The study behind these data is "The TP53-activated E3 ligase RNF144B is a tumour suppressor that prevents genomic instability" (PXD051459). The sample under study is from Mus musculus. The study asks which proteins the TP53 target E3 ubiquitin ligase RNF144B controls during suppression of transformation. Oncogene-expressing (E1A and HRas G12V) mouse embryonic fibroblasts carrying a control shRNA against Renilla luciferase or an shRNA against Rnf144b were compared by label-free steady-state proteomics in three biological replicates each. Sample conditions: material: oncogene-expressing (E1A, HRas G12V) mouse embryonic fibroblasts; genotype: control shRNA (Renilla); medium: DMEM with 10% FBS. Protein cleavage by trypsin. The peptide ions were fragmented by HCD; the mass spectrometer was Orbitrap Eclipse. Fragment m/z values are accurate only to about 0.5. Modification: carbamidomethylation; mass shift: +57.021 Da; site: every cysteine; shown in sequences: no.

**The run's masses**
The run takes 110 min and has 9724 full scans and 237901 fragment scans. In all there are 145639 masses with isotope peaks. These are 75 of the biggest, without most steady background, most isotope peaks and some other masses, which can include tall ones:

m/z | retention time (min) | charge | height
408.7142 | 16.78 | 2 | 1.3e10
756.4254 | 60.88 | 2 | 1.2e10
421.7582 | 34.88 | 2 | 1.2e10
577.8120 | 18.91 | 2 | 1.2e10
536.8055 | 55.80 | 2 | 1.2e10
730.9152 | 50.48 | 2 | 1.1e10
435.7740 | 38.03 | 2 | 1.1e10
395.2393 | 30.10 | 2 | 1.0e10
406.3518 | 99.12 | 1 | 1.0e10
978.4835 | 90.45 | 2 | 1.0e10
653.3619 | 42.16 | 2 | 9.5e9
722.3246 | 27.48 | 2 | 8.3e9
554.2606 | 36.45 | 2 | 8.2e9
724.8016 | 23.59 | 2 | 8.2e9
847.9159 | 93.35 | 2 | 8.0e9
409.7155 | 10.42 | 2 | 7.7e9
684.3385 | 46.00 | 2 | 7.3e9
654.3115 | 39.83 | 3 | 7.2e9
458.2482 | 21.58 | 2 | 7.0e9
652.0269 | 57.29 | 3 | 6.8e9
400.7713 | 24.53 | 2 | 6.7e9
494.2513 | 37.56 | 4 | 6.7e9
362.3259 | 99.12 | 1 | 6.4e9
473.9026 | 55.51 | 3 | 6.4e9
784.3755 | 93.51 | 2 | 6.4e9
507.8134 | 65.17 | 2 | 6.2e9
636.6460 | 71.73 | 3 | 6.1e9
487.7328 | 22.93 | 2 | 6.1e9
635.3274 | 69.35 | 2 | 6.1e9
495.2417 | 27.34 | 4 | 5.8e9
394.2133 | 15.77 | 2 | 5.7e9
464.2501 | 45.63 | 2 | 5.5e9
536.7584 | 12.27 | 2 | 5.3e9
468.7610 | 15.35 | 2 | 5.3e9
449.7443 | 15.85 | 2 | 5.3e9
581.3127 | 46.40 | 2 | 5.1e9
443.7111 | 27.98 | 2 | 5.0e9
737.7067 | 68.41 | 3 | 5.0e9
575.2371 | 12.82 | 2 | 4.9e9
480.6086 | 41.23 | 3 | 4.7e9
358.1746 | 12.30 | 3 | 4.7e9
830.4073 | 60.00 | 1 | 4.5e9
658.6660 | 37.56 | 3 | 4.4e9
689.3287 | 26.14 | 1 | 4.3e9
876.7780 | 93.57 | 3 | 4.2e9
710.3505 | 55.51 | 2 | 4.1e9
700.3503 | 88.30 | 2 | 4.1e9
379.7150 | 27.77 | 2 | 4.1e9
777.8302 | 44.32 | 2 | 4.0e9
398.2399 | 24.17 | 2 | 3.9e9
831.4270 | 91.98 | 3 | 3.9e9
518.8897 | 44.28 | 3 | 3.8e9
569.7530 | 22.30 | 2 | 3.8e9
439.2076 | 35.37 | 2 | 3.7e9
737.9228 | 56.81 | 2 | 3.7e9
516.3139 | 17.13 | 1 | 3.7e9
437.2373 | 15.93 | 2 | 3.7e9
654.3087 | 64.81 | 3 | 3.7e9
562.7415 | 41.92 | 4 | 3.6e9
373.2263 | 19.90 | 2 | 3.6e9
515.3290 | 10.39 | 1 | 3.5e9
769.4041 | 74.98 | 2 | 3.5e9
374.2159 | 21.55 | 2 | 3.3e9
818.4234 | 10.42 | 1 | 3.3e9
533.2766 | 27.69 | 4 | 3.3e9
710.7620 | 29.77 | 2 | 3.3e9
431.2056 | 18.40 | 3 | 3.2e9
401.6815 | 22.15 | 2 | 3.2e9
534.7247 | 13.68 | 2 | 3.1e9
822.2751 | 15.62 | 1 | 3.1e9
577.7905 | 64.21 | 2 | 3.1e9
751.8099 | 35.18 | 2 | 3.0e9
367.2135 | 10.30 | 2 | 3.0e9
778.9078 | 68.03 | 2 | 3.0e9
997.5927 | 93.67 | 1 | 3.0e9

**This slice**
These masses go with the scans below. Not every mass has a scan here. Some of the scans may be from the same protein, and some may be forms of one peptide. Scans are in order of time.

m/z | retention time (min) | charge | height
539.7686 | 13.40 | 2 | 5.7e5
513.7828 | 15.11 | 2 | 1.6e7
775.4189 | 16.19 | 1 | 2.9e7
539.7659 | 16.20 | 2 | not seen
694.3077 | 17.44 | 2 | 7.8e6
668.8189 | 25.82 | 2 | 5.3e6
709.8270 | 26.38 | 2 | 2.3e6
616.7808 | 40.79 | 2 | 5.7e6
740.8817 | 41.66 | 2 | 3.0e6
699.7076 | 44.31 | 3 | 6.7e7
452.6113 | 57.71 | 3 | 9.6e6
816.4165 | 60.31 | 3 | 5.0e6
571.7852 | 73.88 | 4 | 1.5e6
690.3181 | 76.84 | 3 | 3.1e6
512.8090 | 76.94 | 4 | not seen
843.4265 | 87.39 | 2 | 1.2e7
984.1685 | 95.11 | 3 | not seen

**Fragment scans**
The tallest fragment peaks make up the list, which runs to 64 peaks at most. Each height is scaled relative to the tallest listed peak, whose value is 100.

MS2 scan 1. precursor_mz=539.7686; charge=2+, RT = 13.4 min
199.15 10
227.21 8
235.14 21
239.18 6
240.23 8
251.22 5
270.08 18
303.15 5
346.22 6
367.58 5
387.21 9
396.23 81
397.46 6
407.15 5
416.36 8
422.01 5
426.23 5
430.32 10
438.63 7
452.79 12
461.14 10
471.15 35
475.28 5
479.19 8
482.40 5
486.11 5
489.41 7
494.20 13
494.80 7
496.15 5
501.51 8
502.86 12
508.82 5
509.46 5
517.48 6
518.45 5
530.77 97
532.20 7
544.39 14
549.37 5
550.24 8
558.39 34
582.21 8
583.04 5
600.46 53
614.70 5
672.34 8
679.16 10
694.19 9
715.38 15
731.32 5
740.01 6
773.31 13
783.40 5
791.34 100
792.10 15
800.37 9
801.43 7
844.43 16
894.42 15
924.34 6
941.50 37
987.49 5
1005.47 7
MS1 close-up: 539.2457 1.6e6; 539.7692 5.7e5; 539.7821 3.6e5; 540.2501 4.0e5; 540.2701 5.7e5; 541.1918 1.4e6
Fragment assignments: 416.36 y3+ +QIR; 600.46 y5+ +PS; 715.38 y6+ +D; 844.43 y7+ +E; 941.50 y8+ +P; 471.15 y8++; 235.14 b2+ +HP; 479.19 b4+ +ED; 791.34 b7+ +PSQ; 396.23 b7++; 452.79 b8++ +I; 346.22 b3-H2O+; 461.14 b4-H2O+; 773.31 b7-H2O+; 530.77 precursor-H2O++
Matches:
- HPEDPSQIR	very strong, 99%

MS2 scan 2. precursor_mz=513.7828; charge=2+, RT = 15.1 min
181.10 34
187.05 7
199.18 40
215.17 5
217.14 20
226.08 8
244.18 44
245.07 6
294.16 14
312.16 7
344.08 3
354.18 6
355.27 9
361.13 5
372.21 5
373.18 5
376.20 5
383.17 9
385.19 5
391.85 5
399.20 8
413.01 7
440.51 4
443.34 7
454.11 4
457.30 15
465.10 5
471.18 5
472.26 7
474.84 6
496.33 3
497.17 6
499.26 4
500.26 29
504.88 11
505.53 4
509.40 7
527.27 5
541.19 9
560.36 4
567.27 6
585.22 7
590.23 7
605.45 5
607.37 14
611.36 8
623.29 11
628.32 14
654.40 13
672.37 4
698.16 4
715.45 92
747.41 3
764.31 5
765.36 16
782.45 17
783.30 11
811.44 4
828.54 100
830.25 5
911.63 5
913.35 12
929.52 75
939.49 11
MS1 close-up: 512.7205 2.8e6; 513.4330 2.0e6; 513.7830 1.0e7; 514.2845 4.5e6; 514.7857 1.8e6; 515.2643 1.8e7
Fragment assignments: 244.18 y2+ +PK; 372.21 y3+ +Q; 443.34 y4+ +A; 500.26 y5+ +G; 628.32 y6+ +Q; 715.45 y7+ +S; 828.54 y8+ +L; 929.52 y9+ +T; 199.18 b2+ +PT; 312.16 b3+ +L; 399.20 b4+ +S; 527.27 b5+ +Q; 226.08 y2-H2O+; 354.18 y3-H2O+; 355.27 y3-NH3+; 611.36 y6-NH3+; 811.44 y8-NH3+; 181.10 b2-H2O+; 294.16 b3-H2O+; 567.27 b6-NH3+; 765.36 b8-H2O+; 499.26 a5+; 504.88 precursor-H2O++
Matches:
- PTLSQGAQPK	very strong, 99%

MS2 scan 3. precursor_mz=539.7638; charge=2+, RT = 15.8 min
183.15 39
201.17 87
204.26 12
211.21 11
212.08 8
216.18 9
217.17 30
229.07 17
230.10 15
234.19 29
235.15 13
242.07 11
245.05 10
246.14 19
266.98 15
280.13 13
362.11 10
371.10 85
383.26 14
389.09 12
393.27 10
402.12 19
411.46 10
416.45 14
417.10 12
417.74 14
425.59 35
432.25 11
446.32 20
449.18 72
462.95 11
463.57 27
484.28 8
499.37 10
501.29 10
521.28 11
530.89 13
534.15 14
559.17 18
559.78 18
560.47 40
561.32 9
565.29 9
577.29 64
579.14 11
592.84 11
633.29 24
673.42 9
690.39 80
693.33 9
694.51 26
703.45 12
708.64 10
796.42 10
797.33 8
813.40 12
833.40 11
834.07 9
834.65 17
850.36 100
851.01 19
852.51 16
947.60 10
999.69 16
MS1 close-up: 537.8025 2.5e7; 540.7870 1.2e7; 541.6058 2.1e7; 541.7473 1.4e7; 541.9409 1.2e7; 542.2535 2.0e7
Fragment assignments: 234.19 y2+ +SK; 362.11 y3+ +Q; 449.18 y4+ +S; 577.29 y5+ +Q; 690.39 y6+ +L; 850.36 y7+ +C; 425.59 y7++; 229.07 b2+ +EV; 389.09 b3+ +C; 833.40 y7-NH3+; 371.10 b3-H2O+; 484.28 b4-H2O+; 201.17 a2+; 530.89 precursor-H2O++
Matches:
- EVCLQSQSK	very strong, 99%

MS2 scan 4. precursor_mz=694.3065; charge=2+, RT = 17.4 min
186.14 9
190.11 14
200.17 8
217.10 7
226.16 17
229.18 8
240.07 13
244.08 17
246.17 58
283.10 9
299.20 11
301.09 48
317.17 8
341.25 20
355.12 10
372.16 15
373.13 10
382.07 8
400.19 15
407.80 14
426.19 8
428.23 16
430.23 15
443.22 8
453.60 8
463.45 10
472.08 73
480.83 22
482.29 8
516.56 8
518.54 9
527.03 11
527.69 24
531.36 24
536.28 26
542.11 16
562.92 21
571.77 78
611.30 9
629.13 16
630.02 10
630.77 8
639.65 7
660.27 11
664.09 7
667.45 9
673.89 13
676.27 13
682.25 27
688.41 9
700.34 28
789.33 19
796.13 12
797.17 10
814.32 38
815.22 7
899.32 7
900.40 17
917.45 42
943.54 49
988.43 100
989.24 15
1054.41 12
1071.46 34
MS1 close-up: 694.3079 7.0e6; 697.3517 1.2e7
Fragment assignments: 246.17 y2+ +VQ; 317.17 y3+ +A; 688.41 y6+ +NEQ; 226.16 b2+ +PQ; 341.25 b3+ +D; 428.23 b4+ +S; 542.11 b6+ +GG; 700.34 b8+ +SA; 814.32 b9+ +N; 943.54 b10+ +E; 1071.46 b11+ +Q; 229.18 y2-NH3+; 299.20 y3-H2O+; 611.30 b7-H2O+; 682.25 b8-H2O+; 1054.41 b11-NH3+; 400.19 a4+; 815.22 b9+ isotope
Matches:
- PQDSGGSANEQAVQ	very strong, 99%

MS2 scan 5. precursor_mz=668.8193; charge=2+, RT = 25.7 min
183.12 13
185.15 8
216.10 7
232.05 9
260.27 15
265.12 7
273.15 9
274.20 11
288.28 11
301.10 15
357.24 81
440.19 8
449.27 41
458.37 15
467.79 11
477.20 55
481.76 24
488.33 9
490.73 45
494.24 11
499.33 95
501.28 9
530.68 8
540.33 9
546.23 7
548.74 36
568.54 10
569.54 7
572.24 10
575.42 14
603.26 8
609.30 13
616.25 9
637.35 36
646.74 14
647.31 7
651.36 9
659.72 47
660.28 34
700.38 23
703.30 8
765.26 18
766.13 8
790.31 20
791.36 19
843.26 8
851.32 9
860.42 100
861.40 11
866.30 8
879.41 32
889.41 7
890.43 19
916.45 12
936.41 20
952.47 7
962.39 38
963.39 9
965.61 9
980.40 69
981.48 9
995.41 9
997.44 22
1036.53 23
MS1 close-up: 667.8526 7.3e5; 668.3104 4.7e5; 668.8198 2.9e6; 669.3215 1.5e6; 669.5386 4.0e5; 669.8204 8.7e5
Fragment assignments: 260.27 y2+ +LK; 357.24 y3+ +P; 458.37 y4+ +T; 572.24 y5+ +N; 700.38 y6+ +Q; 860.42 y7+ +C; 997.44 y8+ +H; 499.33 y8++; 548.74 y9++ +V; 477.20 b4+; 637.35 b5+ +C; 765.26 b6+ +Q; 879.41 b7+ +N; 980.40 b8+ +T; 490.73 b8++; 843.26 y7-NH3+; 962.39 b8-H2O+; 851.32 a7+; 952.47 a8+; 440.19 b7++ or y4-H2O+; 659.72 precursor-H2O++; 766.13 b6+ isotope; 861.40 y7+ isotope; 981.48 b8+ isotope
Matches:
- (pyro)-QEVHCQNTPLK	very strong, 99%

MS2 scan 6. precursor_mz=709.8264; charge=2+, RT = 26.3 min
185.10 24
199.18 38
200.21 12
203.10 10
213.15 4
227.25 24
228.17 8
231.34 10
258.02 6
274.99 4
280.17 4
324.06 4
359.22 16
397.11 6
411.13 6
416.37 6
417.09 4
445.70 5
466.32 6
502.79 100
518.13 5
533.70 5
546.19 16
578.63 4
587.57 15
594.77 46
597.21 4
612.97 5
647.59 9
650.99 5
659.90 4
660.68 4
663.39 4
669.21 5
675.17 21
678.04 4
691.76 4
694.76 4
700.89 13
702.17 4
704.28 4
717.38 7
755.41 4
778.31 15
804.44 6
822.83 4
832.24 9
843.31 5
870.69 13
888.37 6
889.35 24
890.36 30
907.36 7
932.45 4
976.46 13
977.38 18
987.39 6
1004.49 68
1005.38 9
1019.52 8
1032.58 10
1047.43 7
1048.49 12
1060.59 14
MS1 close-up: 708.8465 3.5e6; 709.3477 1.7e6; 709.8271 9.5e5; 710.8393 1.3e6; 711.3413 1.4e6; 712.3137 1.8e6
Fragment assignments: 647.59 y6+; 778.31 y7+ +M; 1004.49 y9+ +PE; 502.79 y9++; 594.77 y11++ +PS; 231.34 b2+ +ET; 213.15 b2-H2O+; 203.10 a2+; 700.89 precursor-H2O++; 1005.38 y9+ isotope
Matches:
- ETPSPEMETAAQK	very strong, 99%

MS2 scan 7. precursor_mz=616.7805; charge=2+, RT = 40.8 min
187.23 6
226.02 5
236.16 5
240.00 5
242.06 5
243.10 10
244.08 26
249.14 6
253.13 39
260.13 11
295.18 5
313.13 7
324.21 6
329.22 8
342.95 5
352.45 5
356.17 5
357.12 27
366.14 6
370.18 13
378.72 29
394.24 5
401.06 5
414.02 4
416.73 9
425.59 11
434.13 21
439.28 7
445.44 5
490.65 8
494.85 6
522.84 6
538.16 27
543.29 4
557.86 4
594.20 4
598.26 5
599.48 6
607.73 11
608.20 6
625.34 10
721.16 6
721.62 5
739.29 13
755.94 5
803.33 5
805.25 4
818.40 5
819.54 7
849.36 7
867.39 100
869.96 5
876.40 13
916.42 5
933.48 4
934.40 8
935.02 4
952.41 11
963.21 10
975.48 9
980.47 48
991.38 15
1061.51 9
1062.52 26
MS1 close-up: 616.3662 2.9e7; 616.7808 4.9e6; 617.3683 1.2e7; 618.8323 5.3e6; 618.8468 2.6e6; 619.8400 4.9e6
Fragment assignments: 366.14 y3+ +LYA; 980.47 y9+; 324.21 b3+ +DHA; 439.28 b4+ +D; 538.16 b5+ +V; 625.34 b6+ +S; 739.29 b7+ +N; 370.18 b7++; 867.39 b8+ +Q; 849.36 b8-H2O+; 253.13 y2+ or b2+; 607.73 precursor-H2O++
Matches:
- DHADVSNQLYA	very strong, 99%

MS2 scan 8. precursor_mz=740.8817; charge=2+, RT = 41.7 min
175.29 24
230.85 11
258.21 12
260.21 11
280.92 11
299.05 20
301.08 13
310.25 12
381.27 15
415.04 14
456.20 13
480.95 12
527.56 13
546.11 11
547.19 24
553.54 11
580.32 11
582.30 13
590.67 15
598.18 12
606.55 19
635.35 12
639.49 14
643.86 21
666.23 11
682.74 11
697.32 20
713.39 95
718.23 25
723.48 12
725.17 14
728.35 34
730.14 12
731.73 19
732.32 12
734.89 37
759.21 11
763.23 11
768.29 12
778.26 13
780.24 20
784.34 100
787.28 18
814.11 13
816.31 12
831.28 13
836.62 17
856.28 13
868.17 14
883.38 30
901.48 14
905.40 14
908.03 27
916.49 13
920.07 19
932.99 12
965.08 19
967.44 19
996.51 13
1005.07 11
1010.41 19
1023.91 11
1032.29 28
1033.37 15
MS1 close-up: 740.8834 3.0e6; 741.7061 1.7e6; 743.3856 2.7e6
Fragment assignments: 456.20 y4+; 713.39 y6+ +PC; 784.34 y7+ +A; 883.38 y8+ +V; 996.51 y9+ +L; 301.08 b4+; 697.32 b8+; 580.32 b7-H2O+
Matches:
- VSGGSPLVAPCPSPR	very strong, 99%

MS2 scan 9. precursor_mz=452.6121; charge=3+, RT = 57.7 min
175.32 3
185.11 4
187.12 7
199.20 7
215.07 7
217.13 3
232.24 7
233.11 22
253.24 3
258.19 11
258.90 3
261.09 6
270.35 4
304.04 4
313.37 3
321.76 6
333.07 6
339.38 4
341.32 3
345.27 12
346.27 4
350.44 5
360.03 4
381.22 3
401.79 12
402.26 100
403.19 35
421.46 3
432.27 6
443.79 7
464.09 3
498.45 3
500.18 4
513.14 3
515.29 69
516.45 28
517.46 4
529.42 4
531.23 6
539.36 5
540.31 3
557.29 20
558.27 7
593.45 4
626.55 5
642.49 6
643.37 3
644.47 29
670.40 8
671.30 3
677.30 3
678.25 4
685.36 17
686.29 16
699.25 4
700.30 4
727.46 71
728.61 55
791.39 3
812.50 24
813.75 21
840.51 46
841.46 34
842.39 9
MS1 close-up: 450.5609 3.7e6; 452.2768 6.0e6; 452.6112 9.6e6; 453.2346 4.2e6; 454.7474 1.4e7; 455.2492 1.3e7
Fragment assignments: 232.24 y2+ +GR; 345.27 y3+ +L; 402.26 y4+ +G; 515.29 y5+ +I; 258.19 y5++; 685.36 y7+ +GI; 557.29 b5+; 670.40 b6+ +L; 727.46 b7+ +G; 840.51 b8+ +I; 215.07 y2-NH3+; 812.50 a8+; 403.19 y4+ isotope; 516.45 y5+ isotope; 558.27 b5+ isotope; 671.30 b6+ isotope
Matches:
- IRGETLGIIGLGR at M+1	strong, 90%
- RSLLLSGLRAGGR	very weak, 5%

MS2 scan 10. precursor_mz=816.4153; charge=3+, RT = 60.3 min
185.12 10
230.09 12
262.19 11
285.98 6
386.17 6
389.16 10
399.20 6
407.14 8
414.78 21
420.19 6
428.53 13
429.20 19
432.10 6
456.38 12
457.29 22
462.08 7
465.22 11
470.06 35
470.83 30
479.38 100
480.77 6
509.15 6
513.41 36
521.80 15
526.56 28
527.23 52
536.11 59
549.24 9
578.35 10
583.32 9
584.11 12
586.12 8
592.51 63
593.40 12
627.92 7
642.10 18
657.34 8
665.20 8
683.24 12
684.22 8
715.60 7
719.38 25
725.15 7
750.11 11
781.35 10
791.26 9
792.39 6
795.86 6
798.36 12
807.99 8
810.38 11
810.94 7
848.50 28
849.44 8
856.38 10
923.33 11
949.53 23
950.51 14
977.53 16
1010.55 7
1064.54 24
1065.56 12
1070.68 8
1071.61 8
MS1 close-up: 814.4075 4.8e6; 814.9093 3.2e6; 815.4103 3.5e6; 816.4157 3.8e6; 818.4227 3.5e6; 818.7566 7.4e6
Fragment assignments: 389.16 y3+ +LTR; 791.26 y6+ +CEI; 848.50 y7+ +G; 949.53 y8+ +T; 1064.54 y9+ +D; 719.38 b6+; 856.38 b7+ +H; 479.38 b8++ +T; 1070.68 b9+ +L; 536.11 b9++; 592.51 b10++ +L; 642.10 b11++ +V; 750.11 b13++ +TD; 428.53 b11+++ or b7++; 583.32 y10++ or b10-H2O++; 792.39 y6+ isotope; 849.44 y7+ isotope; 950.51 y8+ isotope; 1065.56 y9+ isotope
Matches:
- RSAQFEHTLLVTDTGCEILTR	very strong, 99%

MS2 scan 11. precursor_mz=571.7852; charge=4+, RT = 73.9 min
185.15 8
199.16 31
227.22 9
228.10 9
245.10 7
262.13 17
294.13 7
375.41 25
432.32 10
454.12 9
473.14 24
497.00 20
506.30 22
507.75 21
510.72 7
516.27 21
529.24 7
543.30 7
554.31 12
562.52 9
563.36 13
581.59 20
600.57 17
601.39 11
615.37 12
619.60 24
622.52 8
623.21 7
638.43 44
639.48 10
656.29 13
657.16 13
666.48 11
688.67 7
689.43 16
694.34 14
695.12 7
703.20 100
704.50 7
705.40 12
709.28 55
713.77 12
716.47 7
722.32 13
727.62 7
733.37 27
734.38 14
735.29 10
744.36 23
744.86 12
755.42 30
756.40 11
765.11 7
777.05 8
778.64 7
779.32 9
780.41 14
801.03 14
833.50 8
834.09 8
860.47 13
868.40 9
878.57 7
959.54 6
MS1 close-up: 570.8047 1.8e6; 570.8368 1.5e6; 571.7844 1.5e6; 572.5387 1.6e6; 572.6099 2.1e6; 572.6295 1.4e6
Fragment assignments: 262.13 y2+ +DK; 506.30 y4+ +ML; 733.37 y6+ +NL; 562.52 y9++ +NEF; 722.32 y12++ +GDF; 705.40 b7+; 507.75 b10++ +HGD; 581.59 b11++ +F; 638.43 b12++ +N; 703.20 b13++ +E; 833.50 b15++ +FN; 245.10 y2-NH3+; 716.47 y6-NH3+; 734.38 y6+ isotope
Matches:
- LGNHGLIHGDFNEFNLMLDK	very strong, 99%

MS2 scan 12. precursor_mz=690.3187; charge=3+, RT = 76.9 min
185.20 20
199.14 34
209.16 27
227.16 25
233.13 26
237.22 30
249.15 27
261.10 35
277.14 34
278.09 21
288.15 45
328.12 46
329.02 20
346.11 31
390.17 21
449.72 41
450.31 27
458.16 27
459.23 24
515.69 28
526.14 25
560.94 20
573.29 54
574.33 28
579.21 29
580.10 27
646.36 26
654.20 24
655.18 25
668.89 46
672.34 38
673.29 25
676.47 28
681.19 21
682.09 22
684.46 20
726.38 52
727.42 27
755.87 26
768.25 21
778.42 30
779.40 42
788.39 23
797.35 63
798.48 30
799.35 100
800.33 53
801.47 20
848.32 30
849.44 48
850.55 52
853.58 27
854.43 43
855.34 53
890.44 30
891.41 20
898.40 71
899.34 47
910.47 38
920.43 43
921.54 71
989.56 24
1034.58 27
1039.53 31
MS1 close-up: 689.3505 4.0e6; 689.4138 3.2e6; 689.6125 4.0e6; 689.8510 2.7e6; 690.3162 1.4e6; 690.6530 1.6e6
Fragment assignments: 450.31 y4+; 579.21 y5+ +E; 726.38 y6+ +F; 797.35 y7+ +A; 910.47 y8+ +L; 1039.53 y9+ +E; 458.16 b4+; 573.29 b5+ +D; 799.35 b7+ +PE; 898.40 b8+ +V; 449.72 b8++; 727.42 y6+ isotope; 798.48 y7+ isotope; 800.33 b7+ isotope; 899.34 b8+ isotope
Matches:
- RATEDPEVMELAFEGMDK at M+1	very strong, 99%

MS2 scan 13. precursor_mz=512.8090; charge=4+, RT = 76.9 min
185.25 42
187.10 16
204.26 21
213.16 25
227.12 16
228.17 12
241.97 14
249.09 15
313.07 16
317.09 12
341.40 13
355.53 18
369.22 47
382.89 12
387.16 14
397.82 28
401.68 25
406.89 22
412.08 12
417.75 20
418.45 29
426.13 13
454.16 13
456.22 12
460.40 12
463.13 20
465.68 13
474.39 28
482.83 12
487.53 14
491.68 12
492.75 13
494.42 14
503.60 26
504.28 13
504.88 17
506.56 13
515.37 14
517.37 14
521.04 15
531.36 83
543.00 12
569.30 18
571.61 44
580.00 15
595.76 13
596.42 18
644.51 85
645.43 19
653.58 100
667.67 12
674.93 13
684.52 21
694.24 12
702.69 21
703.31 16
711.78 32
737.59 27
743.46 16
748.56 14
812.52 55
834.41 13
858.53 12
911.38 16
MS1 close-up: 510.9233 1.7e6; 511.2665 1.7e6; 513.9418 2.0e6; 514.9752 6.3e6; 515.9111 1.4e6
Fragment assignments: 204.26 y2+ +GK; 418.45 y4+ +TL; 531.36 y5+ +L; 644.51 y6+ +L; 743.46 y7+ +V; 737.59 b6+; 369.22 b6++; 474.39 b8++ +PL; 653.58 b11++ +NED; 494.42 y9++ or b4-NH3+; 645.43 y6+ isotope
Matches:
- RKPEIIPLNEDVLLTLGK	very strong, 99%

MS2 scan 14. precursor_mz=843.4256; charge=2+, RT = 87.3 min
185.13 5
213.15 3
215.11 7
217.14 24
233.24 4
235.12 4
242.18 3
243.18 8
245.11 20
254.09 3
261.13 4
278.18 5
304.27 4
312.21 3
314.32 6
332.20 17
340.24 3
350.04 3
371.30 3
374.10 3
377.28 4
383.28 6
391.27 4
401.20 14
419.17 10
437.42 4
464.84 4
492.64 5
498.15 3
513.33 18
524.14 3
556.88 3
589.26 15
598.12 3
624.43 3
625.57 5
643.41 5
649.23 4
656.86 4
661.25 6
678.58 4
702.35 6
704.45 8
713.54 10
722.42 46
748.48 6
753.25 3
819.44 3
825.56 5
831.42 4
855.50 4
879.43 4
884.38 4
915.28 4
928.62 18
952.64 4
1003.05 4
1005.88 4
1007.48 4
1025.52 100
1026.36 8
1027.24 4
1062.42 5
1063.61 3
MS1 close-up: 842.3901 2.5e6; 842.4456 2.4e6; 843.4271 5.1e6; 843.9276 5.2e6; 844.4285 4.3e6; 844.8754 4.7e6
Fragment assignments: 278.18 y2+ +MK; 377.28 y3+ +V; 589.26 y5+ +PD; 702.35 y6+ +L; 831.42 y7+ +E; 928.62 y8+ +P; 1025.52 y9+ +P; 513.33 y9++; 722.42 y13++; 243.18 b2+ +IE; 340.24 b3+ +P; 661.25 b6+ +FSS; 855.50 b8+ +PP; 261.13 y2-NH3+; 1007.48 y9-H2O+; 713.54 y13-H2O++; 215.11 a2+; 312.21 a3+; 1026.36 y9+ isotope
Matches:
- IEPFSSPPELPDVMK	very strong, 99%

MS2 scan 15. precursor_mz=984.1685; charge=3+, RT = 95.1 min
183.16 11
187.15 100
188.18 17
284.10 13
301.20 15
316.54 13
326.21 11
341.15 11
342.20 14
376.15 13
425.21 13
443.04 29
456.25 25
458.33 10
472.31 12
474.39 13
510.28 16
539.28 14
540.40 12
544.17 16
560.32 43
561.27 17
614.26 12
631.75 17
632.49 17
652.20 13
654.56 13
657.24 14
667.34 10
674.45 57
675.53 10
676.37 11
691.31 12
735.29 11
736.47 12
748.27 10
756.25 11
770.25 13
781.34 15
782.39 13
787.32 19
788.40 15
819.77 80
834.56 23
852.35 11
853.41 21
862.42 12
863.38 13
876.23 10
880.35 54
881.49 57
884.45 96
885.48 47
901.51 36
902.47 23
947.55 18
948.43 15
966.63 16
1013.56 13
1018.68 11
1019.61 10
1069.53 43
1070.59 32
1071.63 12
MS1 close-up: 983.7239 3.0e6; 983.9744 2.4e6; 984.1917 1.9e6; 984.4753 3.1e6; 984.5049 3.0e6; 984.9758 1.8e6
Fragment assignments: 560.32 y4+; 674.45 y5+ +N; 787.32 y6+ +I; 884.45 y7+ +P; 1069.53 y9+ +GQ; 326.21 b3+ +PID; 539.28 b5+ +RG; 834.56 b8+ +PVV; 947.55 b9+ +L; 474.39 b9++; 1018.68 b10+ +A; 819.77 b15++; 183.16 a2+; 561.27 y4+ isotope; 675.53 y5+ isotope; 885.48 y7+ isotope; 1070.59 y9+ isotope
Matches:
- PIDRGPVVLAEDFLDIMGQPINPQCR	very strong, 99%

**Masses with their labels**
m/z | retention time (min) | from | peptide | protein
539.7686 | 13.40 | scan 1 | HPEDPSQIR | Cenpk
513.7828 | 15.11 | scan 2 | PTLSQGAQPK | Anln
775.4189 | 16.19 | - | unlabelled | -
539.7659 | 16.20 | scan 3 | EVCLQSQSK | Anln
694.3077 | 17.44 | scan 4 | PQDSGGSANEQAVQ | Elob
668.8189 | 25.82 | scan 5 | (pyro)-QEVHCQNTPLK | Anln
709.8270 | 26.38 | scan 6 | ETPSPEMETAAQK | Myo9b
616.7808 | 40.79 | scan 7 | DHADVSNQLYA | Atp6v1b2
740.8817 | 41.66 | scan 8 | VSGGSPLVAPCPSPR | Setd6
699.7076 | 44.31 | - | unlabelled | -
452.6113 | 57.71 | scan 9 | IRGETLGIIGLGR at M+1 | Ctbp1
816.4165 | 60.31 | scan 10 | RSAQFEHTLLVTDTGCEILTR | Metap1
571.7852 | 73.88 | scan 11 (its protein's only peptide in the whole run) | LGNHGLIHGDFNEFNLMLDK | Riok2 (rests on one peptide)
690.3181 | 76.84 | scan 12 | RATEDPEVMELAFEGMDK at M+1 | Nol6
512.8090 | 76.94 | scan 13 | RKPEIIPLNEDVLLTLGK | Cenpk
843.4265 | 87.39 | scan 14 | IEPFSSPPELPDVMK | Elob
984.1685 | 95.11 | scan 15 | PIDRGPVVLAEDFLDIMGQPINPQCR | Atp6v1b2

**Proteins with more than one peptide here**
- Scans 1 and 13: 2 peptides of Centromere protein K (Cenpk, Q9ESN5). These scans cover residues 79-96 and 257-265 of its 271 residues.
- Scans 2, 3 and 5: 3 peptides of Anillin (Anln, Q8K298). These scans cover residues 331-340, 346-354 and 460-470 of its 1121 residues.
- Scans 4 and 14: 2 peptides of Elongin-B (Elob, P62869). These scans cover residues 90-118 of its 118 residues.
- Scans 7 and 15: 2 peptides of V-type proton ATPase subunit B, brain isoform (Atp6v1b2, P62814). These scans cover residues 138-163 and 414-424 of its 511 residues.